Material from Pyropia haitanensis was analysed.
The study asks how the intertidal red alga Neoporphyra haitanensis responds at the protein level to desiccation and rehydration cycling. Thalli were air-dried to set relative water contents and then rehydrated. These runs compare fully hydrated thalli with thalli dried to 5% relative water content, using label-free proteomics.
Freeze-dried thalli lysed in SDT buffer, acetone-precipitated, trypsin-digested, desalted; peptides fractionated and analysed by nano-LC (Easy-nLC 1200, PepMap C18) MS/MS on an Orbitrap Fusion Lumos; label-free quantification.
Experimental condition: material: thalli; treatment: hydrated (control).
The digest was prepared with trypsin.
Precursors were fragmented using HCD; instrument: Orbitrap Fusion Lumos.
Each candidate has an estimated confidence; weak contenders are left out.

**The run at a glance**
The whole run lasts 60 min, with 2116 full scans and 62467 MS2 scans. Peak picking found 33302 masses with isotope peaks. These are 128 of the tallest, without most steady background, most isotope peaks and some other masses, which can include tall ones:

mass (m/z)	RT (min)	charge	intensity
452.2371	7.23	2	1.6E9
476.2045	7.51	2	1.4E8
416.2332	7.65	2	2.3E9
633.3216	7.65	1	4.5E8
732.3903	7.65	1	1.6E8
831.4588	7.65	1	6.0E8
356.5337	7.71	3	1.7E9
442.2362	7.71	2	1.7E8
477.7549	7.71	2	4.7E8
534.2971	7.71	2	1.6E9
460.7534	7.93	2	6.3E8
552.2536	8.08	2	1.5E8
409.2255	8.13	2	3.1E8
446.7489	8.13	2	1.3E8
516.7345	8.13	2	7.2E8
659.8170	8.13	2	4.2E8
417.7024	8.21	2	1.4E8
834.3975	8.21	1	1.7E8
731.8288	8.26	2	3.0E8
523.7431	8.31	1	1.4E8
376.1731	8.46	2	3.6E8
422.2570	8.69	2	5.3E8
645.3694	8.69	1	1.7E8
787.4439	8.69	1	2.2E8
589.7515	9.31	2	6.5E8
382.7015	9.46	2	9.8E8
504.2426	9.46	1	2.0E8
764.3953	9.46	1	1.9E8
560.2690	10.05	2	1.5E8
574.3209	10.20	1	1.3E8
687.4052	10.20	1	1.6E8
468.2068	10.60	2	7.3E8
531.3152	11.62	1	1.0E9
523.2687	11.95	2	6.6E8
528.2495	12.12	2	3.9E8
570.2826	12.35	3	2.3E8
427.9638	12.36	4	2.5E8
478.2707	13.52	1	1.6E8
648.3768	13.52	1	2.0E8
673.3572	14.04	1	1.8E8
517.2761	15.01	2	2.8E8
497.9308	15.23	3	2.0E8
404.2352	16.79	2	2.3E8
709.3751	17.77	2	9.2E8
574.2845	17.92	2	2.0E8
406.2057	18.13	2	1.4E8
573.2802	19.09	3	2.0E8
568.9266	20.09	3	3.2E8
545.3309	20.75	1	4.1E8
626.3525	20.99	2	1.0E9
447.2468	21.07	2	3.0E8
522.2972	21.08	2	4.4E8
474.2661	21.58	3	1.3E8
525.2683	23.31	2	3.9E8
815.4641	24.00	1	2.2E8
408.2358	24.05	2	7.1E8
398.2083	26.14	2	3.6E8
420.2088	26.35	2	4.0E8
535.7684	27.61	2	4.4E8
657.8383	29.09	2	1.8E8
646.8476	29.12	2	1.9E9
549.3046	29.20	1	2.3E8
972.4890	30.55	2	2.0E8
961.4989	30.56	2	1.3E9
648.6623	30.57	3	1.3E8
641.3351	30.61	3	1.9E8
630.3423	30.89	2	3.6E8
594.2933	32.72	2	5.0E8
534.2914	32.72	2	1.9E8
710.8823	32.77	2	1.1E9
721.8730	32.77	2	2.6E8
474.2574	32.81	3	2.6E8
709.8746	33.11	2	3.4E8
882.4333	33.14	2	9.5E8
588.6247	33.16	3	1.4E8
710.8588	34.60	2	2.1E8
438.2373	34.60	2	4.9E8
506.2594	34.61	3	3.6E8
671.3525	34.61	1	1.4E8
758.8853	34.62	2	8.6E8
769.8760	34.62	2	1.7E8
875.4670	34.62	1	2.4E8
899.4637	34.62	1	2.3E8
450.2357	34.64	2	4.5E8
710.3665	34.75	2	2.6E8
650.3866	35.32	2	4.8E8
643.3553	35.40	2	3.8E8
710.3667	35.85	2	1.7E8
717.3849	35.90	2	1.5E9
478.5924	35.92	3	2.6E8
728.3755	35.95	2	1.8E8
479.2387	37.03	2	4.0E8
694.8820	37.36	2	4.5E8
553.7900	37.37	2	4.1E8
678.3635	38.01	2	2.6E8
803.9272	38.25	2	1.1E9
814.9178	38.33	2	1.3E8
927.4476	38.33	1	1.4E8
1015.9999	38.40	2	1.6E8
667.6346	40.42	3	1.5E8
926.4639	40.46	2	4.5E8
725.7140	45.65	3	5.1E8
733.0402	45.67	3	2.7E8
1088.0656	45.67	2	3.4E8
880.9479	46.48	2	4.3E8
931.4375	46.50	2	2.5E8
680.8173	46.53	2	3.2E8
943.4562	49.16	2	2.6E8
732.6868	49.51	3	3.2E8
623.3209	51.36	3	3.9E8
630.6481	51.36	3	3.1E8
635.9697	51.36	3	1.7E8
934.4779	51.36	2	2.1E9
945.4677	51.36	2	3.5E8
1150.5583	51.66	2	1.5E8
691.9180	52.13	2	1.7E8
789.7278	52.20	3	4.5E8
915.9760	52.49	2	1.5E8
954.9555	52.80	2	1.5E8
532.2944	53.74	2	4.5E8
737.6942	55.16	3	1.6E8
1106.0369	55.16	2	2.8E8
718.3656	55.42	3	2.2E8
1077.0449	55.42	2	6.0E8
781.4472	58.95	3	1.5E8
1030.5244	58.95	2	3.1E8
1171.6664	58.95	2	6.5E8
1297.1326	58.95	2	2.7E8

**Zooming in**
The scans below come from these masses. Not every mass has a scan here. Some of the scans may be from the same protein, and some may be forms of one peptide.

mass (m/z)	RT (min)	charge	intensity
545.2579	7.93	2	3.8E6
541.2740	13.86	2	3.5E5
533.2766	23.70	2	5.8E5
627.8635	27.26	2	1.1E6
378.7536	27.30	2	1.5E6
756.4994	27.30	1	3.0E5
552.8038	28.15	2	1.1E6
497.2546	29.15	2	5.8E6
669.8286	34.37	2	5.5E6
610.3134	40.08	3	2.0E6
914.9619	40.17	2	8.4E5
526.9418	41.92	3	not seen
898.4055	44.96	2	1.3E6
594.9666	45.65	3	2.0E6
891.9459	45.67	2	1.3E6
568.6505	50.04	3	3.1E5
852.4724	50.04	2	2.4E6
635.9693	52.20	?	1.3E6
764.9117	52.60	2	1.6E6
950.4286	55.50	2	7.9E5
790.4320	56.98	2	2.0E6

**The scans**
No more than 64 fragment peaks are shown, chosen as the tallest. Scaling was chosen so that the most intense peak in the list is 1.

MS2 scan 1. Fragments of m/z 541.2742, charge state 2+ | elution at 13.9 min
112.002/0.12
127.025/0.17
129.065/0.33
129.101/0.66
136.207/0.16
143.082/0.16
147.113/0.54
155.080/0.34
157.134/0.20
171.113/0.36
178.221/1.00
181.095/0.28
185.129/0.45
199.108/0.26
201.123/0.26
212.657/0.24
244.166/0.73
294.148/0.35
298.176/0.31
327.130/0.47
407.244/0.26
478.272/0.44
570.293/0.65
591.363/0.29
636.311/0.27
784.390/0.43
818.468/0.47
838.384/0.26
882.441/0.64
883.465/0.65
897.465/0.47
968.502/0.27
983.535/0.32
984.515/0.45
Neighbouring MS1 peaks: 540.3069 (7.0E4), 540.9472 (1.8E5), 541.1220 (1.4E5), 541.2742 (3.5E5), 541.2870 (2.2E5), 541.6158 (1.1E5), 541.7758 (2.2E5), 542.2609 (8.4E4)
Candidate sequences: {"AGAGSM[+15.9949]IALM[+15.9949]K": "99%"}
Source protein: Uncharacterized protein (I4F81_008087, A0ACC3C6Y4, Pyropia yezoensis)
Identified fragments: {"147.113": "y1", "294.148": "y2", "478.272": "y4", "882.441": "y8", "129.065": "b2", "129.101": "y1-H2O"}

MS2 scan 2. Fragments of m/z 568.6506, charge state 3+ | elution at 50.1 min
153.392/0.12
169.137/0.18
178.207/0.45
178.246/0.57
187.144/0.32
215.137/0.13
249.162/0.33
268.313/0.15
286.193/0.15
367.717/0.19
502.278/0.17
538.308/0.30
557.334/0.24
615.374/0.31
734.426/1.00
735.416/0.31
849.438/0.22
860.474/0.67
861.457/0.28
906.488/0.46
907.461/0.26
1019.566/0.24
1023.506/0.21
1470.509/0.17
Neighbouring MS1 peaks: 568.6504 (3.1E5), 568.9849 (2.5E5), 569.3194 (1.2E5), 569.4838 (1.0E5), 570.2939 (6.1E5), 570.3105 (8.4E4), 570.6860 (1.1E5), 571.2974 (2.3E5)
Candidate sequences: {"TLASAIQIGDPVSIYR": "90%"}
Source protein: Uncharacterized protein (I4F81_009152, A0ACC3C9I3, Pyropia yezoensis)
Identified fragments: {"538.308": "y4", "734.426": "y6", "367.717": "y6++", "849.438": "y7", "906.488": "y8", "1019.566": "y9", "215.137": "b2", "557.334": "b6", "187.144": "a2"}

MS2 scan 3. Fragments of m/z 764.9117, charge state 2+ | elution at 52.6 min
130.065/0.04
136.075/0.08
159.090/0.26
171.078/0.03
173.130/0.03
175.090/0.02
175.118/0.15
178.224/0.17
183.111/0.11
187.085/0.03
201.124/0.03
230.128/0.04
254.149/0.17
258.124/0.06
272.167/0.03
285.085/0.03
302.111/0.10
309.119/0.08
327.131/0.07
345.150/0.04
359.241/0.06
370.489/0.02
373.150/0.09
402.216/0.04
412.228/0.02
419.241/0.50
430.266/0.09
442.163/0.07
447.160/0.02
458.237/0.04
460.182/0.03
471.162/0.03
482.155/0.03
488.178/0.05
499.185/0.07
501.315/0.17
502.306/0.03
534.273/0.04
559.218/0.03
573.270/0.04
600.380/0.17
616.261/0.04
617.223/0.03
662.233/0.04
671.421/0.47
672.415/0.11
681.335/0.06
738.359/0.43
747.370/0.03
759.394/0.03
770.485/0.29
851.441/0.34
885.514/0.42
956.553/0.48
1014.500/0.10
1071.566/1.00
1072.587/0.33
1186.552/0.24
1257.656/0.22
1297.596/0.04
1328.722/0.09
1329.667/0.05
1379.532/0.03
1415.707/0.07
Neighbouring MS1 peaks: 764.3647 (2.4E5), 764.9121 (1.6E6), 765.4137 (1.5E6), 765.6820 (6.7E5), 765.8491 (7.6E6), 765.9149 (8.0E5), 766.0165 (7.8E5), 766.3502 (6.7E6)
Candidate sequences: unidentified

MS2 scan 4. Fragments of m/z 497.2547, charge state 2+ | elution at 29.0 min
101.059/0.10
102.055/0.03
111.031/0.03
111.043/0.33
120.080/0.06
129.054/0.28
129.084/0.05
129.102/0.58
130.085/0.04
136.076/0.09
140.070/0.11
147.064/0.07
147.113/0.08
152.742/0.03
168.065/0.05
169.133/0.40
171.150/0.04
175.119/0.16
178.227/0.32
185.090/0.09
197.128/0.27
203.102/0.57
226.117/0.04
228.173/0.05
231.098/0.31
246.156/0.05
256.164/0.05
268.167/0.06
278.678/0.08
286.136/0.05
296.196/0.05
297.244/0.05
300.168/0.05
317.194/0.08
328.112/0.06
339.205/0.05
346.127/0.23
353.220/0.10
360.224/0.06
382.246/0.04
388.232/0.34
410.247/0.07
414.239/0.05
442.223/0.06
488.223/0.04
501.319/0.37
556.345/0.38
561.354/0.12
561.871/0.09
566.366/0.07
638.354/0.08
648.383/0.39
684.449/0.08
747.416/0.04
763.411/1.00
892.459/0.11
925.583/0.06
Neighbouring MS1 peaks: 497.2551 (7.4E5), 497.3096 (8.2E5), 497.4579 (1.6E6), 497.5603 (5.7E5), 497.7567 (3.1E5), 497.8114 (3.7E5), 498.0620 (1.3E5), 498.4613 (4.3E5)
Candidate sequences: {"TEDFLAAAR": "99%"}
Source protein: Uncharacterized protein (I4F81_005985, A0ACC3BZZ0, Pyropia yezoensis)
Identified fragments: {"175.119": "y1", "246.156": "y2", "317.194": "y3", "388.232": "y4", "501.319": "y5", "648.383": "y6", "763.411": "y7", "892.459": "y8", "231.098": "b2", "346.127": "b3", "300.168": "y3-NH3", "328.112": "b3-H2O", "203.102": "a2", "102.055": "Imm-E", "120.080": "Imm-F"}

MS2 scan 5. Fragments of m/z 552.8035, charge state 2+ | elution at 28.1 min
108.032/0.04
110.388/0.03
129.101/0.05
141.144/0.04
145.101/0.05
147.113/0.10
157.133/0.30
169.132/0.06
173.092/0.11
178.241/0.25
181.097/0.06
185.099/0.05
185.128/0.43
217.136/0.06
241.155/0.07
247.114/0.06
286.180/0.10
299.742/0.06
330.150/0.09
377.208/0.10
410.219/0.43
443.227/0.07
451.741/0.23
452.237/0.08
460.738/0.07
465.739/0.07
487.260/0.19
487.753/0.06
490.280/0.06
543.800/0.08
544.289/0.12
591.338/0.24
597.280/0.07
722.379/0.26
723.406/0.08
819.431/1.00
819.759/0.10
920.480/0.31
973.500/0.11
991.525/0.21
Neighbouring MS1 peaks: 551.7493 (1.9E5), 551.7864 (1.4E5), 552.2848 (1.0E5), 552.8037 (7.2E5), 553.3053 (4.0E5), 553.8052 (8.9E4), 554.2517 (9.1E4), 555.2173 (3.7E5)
Candidate sequences: {"IATPMTLTEK": "99%"}
Source protein: Uncharacterized protein (I4F81_005985, A0ACC3BZZ0, Pyropia yezoensis)
Identified fragments: {"147.113": "y1", "377.208": "y3", "490.280": "y4", "591.338": "y5", "722.379": "y6", "819.431": "y7", "410.219": "y7++", "920.480": "y8", "460.738": "y8++", "991.525": "y9", "185.128": "b2", "286.180": "b3", "129.101": "y1-H2O", "451.741": "y8-H2O++", "452.237": "y8-NH3++", "973.500": "y9-H2O", "487.260": "y9-H2O++", "487.753": "y9-NH3++", "157.133": "a2", "543.800": "precursor-H2O++", "544.289": "precursor-NH3++", "173.092": "internal AT", "330.150": "internal TPM"}

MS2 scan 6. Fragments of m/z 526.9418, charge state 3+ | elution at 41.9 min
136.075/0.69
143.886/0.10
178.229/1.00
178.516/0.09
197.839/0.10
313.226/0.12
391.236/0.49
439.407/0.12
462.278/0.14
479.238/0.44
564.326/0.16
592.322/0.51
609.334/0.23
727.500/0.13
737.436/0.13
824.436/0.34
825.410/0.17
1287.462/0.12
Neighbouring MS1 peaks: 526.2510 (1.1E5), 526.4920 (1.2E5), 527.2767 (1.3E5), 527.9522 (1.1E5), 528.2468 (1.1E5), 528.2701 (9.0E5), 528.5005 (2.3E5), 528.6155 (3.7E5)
Candidate sequences: {"HNAVGIYSQFAPFK": "90%"}
Source protein: Uncharacterized protein (I4F81_009202, A0ACC3C8S1, Pyropia yezoensis)
Identified fragments: {"391.236": "y3", "462.278": "y4", "609.334": "y5", "824.436": "y7", "479.238": "b5", "592.322": "b6", "564.326": "a6", "136.075": "Imm-Y"}

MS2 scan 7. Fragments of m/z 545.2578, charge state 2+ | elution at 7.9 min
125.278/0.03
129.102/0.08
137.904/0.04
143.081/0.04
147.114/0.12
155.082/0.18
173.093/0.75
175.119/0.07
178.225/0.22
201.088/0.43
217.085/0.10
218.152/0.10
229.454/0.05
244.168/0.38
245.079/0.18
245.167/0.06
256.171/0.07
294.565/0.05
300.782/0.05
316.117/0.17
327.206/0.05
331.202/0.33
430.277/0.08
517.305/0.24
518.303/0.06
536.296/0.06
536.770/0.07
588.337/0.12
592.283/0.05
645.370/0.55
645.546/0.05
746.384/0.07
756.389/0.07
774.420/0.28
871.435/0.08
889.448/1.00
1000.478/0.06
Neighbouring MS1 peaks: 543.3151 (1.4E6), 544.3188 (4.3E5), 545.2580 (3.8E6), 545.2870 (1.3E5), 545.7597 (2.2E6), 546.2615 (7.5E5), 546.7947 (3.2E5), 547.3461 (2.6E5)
Candidate sequences: {"AEDEGASVSPK": "99%"}
Source protein: Uncharacterized protein (I4F81_009017, A0ACC3C979, Pyropia yezoensis)
Identified fragments: {"147.114": "y1", "244.168": "y2", "331.202": "y3", "430.277": "y4", "517.305": "y5", "588.337": "y6", "645.370": "y7", "889.448": "y9", "201.088": "b2", "316.117": "b3", "129.102": "y1-H2O", "756.389": "y8-H2O", "871.435": "y9-H2O", "1000.478": "y10-H2O", "173.093": "a2", "217.085": "internal ED-CO", "245.079": "internal ED"}

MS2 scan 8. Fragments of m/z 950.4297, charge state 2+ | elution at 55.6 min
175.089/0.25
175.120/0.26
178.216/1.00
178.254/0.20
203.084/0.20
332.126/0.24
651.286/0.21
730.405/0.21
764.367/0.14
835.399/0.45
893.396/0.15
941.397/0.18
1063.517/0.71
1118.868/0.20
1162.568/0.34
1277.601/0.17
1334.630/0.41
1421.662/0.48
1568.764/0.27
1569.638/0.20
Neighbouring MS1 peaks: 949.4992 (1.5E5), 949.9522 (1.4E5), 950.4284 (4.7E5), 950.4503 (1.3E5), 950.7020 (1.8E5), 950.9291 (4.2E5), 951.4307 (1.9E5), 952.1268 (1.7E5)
Candidate sequences: {"AMEFSGDVIDALSMEER": "99%"}
Source protein: Uncharacterized protein (I4F81_005985, A0ACC3BZZ0, Pyropia yezoensis)
Identified fragments: {"175.120": "y1", "651.286": "y5", "764.367": "y6", "835.399": "y7", "1063.517": "y9", "1162.568": "y10", "1277.601": "y11", "1334.630": "y12", "1421.662": "y13", "203.084": "b2", "332.126": "b3", "175.089": "a2"}

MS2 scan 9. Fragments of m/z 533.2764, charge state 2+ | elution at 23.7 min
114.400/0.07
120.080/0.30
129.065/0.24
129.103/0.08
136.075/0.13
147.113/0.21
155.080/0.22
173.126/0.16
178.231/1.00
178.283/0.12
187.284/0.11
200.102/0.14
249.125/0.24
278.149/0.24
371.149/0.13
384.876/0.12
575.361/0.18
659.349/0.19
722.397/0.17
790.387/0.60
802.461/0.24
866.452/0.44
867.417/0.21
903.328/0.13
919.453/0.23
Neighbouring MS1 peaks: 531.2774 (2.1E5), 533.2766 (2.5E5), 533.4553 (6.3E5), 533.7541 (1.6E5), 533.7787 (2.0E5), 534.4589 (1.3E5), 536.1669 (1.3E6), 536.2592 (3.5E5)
Relative to scan 1, this peptide measures about 16.00 Da lighter. Shared peaks include that scan's b2 and y1. Moved by the same mass: that scan's y2 to 278.149, y8 to 866.452.
Candidate sequences: {"AGAGSM[+15.9949]IALMK": "95%"}
Source protein: Uncharacterized protein (I4F81_008087, A0ACC3C6Y4, Pyropia yezoensis)
Identified fragments: {"147.113": "y1", "278.149": "y2", "575.361": "y5", "722.397": "y6", "866.452": "y8", "129.065": "b2", "200.102": "b3", "919.453": "b10", "129.103": "y1-H2O"}

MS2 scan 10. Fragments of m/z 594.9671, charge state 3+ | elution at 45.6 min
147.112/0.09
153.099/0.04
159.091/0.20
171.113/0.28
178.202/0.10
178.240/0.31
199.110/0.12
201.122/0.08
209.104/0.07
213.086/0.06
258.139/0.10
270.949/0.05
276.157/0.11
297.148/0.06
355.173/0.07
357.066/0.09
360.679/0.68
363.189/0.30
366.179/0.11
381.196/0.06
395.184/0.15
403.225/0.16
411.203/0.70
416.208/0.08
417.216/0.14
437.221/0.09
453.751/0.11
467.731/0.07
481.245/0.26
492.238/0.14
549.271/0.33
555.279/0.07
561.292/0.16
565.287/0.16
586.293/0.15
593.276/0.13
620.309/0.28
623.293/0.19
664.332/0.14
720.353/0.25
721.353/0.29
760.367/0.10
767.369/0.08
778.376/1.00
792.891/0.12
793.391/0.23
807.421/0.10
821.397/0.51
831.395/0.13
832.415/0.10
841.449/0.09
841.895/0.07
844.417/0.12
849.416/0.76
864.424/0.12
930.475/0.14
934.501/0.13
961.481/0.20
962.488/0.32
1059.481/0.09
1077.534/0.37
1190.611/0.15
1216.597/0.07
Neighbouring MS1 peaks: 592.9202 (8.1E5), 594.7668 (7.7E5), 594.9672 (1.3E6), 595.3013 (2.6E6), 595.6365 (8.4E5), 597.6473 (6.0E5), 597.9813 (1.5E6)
Candidate sequences: {"TPWAHIDIAGTAWSEK": "99%"}
Source protein: Uncharacterized protein (I4F81_008087, A0ACC3C6Y4, Pyropia yezoensis)
Identified fragments: {"147.112": "y1", "276.157": "y2", "363.189": "y3", "549.271": "y4", "620.309": "y5", "721.353": "y6", "778.376": "y7", "849.416": "y8", "962.488": "y9", "1077.534": "y10", "1190.611": "y11", "664.332": "y12++", "792.891": "y14++", "199.110": "b2", "593.276": "b5", "297.148": "b5++", "821.397": "b7", "411.203": "b7++", "760.367": "y7-H2O", "831.395": "y8-H2O", "416.208": "y8-H2O++", "832.415": "y15-H2O++", "1216.597": "b12-H2O", "171.113": "a2", "565.287": "a5", "209.104": "internal AH", "366.179": "internal HID", "395.184": "internal WAH", "492.238": "internal PWAH", "720.353": "internal PWAHID", "159.091": "Imm-W"}

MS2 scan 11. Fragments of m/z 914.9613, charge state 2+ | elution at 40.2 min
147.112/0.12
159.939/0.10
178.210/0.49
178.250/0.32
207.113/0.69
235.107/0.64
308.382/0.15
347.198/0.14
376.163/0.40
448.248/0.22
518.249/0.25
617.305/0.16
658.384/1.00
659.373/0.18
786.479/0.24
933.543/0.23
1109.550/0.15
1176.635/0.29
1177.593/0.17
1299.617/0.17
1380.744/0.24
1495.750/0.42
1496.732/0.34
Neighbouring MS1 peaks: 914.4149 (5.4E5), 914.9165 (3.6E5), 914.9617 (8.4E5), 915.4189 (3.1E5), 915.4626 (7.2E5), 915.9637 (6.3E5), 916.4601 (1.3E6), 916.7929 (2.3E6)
Candidate sequences: {"AYVDGFENFKPITAEK": "99%"}
Source protein: Uncharacterized protein (I4F81_009152, A0ACC3C9I3, Pyropia yezoensis)
Identified fragments: {"147.112": "y1", "347.198": "y3", "448.248": "y4", "658.384": "y6", "786.479": "y7", "933.543": "y8", "1176.635": "y10", "1380.744": "y12", "1495.750": "y13", "235.107": "b2", "207.113": "a2"}

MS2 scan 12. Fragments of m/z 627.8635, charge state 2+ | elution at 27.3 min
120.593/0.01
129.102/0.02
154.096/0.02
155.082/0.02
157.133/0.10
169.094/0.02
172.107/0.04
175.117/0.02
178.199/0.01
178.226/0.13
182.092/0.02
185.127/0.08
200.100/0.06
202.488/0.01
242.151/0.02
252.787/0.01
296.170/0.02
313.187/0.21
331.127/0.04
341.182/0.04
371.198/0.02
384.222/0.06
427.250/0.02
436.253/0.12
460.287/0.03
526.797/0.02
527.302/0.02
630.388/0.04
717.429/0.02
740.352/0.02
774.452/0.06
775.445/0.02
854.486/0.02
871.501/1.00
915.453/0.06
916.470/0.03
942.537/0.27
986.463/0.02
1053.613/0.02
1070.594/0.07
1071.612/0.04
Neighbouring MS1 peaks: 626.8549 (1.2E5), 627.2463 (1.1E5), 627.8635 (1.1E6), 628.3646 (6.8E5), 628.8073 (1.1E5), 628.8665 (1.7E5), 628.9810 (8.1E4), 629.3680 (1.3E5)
Candidate sequences: {"ALQAPGSAVTAIR": "99%"}
Source protein: Uncharacterized protein (I4F81_009017, A0ACC3C979, Pyropia yezoensis)
Identified fragments: {"175.117": "y1", "460.287": "y4", "630.388": "y6", "717.429": "y7", "774.452": "y8", "871.501": "y9", "436.253": "y9++", "942.537": "y10", "1070.594": "y11", "185.127": "b2", "313.187": "b3", "384.222": "b4", "854.486": "y9-NH3", "427.250": "y9-H2O++", "526.797": "y11-H2O++", "157.133": "a2", "155.082": "internal PG", "242.151": "internal LQ", "527.302": "y11-H2O++ isotope"}

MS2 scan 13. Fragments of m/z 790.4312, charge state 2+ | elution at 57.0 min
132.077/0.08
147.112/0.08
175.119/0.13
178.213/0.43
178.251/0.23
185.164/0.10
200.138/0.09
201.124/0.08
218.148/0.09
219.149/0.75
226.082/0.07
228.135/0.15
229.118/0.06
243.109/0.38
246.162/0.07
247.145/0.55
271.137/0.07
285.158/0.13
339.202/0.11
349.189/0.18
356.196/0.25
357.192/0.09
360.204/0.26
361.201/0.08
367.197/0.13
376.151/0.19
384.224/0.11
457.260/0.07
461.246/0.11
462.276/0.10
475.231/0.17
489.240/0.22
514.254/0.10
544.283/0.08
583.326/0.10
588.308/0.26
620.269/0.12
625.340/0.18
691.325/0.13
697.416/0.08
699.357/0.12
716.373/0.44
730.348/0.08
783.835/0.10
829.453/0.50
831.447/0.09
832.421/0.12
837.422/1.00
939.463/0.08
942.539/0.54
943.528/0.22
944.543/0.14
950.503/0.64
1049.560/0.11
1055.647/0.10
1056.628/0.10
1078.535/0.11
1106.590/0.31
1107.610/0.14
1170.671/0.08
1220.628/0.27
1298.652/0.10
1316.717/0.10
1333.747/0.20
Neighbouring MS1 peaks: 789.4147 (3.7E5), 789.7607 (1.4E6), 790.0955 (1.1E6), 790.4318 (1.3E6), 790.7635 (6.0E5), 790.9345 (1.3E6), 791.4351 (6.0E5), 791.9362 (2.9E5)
Candidate sequences: {"FVLNGVLPDYIMAK": "99%"}
Source protein: Uncharacterized protein (I4F81_005985, A0ACC3BZZ0, Pyropia yezoensis)
Identified fragments: {"147.112": "y1", "218.148": "y2", "349.189": "y3", "462.276": "y4", "625.340": "y5", "837.422": "y7", "950.503": "y8", "1049.560": "y9", "1106.590": "y10", "1220.628": "y11", "247.145": "b2", "200.138": "y2-H2O", "201.124": "y2-NH3", "1316.717": "y12-NH3", "219.149": "a2", "271.137": "internal NGV", "285.158": "internal LNG", "376.151": "internal PDY", "384.224": "internal VLNG"}

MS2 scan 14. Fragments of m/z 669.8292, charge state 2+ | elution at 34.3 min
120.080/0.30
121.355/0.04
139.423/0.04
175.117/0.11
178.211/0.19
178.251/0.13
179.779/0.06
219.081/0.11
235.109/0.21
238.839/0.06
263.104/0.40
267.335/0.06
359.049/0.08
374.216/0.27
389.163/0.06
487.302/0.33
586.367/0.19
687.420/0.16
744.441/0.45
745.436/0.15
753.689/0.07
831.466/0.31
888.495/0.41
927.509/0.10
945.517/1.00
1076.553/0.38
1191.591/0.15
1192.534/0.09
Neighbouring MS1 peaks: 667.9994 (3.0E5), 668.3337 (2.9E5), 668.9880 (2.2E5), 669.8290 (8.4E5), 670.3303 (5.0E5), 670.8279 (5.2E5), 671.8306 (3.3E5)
Candidate sequences: {"FDMGGSGTVLGAAR": "99%"}
Source protein: Uncharacterized protein (I4F81_008087, A0ACC3C6Y4, Pyropia yezoensis)
Identified fragments: {"175.117": "y1", "374.216": "y4", "487.302": "y5", "586.367": "y6", "687.420": "y7", "744.441": "y8", "831.466": "y9", "888.495": "y10", "945.517": "y11", "1076.553": "y12", "1191.591": "y13", "263.104": "b2", "927.509": "y11-H2O", "235.109": "a2", "120.080": "Imm-F"}

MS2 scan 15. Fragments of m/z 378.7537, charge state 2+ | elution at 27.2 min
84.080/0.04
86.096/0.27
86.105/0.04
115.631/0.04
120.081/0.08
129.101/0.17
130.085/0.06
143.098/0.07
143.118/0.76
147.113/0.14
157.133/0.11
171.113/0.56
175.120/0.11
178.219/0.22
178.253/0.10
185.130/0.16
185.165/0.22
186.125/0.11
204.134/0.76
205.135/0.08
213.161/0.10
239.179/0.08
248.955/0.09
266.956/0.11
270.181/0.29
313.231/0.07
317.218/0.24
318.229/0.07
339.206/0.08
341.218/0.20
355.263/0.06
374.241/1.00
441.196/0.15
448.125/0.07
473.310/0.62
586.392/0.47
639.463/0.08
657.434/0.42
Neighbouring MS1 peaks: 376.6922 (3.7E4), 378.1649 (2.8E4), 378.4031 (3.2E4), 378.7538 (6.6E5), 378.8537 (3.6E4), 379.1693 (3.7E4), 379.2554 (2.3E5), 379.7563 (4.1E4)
Candidate sequences: {"VALVGLGK": "99%"}
Source protein: Uncharacterized protein (I4F81_008087, A0ACC3C6Y4, Pyropia yezoensis)
Identified fragments: {"147.113": "y1", "204.134": "y2", "317.218": "y3", "374.241": "y4", "473.310": "y5", "586.392": "y6", "657.434": "y7", "171.113": "b2", "129.101": "y1-H2O", "130.085": "y1-NH3", "186.125": "y2-H2O", "143.118": "a2", "157.133": "internal AL-CO", "185.130": "internal AL", "185.165": "internal LV-CO", "213.161": "internal LV", "270.181": "internal LVG", "341.218": "internal ALVG", "84.080": "Imm-K-NH3", "86.096": "Imm-L/I"}

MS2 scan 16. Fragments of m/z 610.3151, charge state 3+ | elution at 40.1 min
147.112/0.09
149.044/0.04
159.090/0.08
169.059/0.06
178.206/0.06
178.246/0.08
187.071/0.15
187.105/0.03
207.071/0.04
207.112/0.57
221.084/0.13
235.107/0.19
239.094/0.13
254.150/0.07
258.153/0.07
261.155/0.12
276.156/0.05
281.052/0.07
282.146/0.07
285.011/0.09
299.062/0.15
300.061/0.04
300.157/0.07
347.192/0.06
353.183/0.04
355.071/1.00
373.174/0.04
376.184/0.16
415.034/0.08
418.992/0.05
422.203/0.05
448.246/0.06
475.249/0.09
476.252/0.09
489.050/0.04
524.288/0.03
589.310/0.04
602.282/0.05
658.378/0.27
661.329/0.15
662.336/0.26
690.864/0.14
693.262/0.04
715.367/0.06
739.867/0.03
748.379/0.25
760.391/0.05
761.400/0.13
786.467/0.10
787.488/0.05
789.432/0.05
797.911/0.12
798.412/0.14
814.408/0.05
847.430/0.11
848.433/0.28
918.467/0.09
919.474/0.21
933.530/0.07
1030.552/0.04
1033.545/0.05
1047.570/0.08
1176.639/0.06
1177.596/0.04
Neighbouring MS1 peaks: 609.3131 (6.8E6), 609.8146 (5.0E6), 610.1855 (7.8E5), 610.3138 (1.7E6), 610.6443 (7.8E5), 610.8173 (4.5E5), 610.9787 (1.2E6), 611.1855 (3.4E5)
The same neutral mass as scan 11, at another charge and at about the same time. Recurring here: scan 11's b2, y1, y3, y4, y6, y7, y8 and y10.
Candidate sequences: {"AYVDGFENFKPITAEK": "90%"}
Source protein: Uncharacterized protein (I4F81_009152, A0ACC3C9I3, Pyropia yezoensis)
Identified fragments: {"147.112": "y1", "276.156": "y2", "347.192": "y3", "448.246": "y4", "658.378": "y6", "786.467": "y7", "933.530": "y8", "1047.570": "y9", "524.288": "y9++", "1176.639": "y10", "690.864": "y12++", "748.379": "y13++", "797.911": "y14++", "235.107": "b2", "1030.552": "y9-NH3", "739.867": "y13-NH3++", "207.112": "a2", "798.412": "y14++ isotope"}

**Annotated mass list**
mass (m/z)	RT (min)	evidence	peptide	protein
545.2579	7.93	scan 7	AEDEGASVSPK	Uncharacterized protein (A0ACC3C979)
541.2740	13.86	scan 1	AGAGSM[+15.9949]IALM[+15.9949]K	Uncharacterized protein (A0ACC3C6Y4)
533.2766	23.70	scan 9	AGAGSM[+15.9949]IALMK	Uncharacterized protein (A0ACC3C6Y4)
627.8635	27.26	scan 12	ALQAPGSAVTAIR	Uncharacterized protein (A0ACC3C979)
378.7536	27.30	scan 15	VALVGLGK	Uncharacterized protein (A0ACC3C6Y4)
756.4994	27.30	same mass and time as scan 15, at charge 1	VALVGLGK	Uncharacterized protein (A0ACC3C6Y4)
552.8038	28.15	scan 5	IATPMTLTEK	Uncharacterized protein (A0ACC3BZZ0)
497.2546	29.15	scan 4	TEDFLAAAR	Uncharacterized protein (A0ACC3BZZ0)
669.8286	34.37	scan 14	FDMGGSGTVLGAAR	Uncharacterized protein (A0ACC3C6Y4)
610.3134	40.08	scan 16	AYVDGFENFKPITAEK	Uncharacterized protein (A0ACC3C9I3)
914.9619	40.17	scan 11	AYVDGFENFKPITAEK	Uncharacterized protein (A0ACC3C9I3)
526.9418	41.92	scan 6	HNAVGIYSQFAPFK	Uncharacterized protein (A0ACC3C8S1)
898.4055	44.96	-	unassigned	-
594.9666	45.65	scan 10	TPWAHIDIAGTAWSEK	Uncharacterized protein (A0ACC3C6Y4)
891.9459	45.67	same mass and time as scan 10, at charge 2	TPWAHIDIAGTAWSEK	Uncharacterized protein (A0ACC3C6Y4)
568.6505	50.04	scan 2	TLASAIQIGDPVSIYR	Uncharacterized protein (A0ACC3C9I3)
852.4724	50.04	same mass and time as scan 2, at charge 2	TLASAIQIGDPVSIYR	Uncharacterized protein (A0ACC3C9I3)
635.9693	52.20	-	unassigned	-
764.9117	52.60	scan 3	unassigned	-
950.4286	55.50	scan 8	AMEFSGDVIDALSMEER	Uncharacterized protein (A0ACC3BZZ0)
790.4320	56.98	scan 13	FVLNGVLPDYIMAK	Uncharacterized protein (A0ACC3BZZ0)

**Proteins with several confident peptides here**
- Scans 1, 9, 10, 14 and 15: 4 peptides of Uncharacterized protein (I4F81_008087, A0ACC3C6Y4, Pyropia yezoensis). These scans cover residues 194-201, 407-431 and 588-603 of its 631 residues.
- Scans 2, 11 and 16: 2 peptides of Uncharacterized protein (I4F81_009152, A0ACC3C9I3, Pyropia yezoensis). These scans cover residues 390-421 of its 535 residues.
- Scans 4, 5, 8 and 13: 4 peptides of Uncharacterized protein (I4F81_005985, A0ACC3BZZ0, Pyropia yezoensis). These scans cover residues 66-75, 242-255, 274-290 and 384-392 of its 522 residues.
- Scans 7 and 12: 2 peptides of Uncharacterized protein (I4F81_009017, A0ACC3C979, Pyropia yezoensis). These scans cover residues 34-46 and 278-288 of its 473 residues.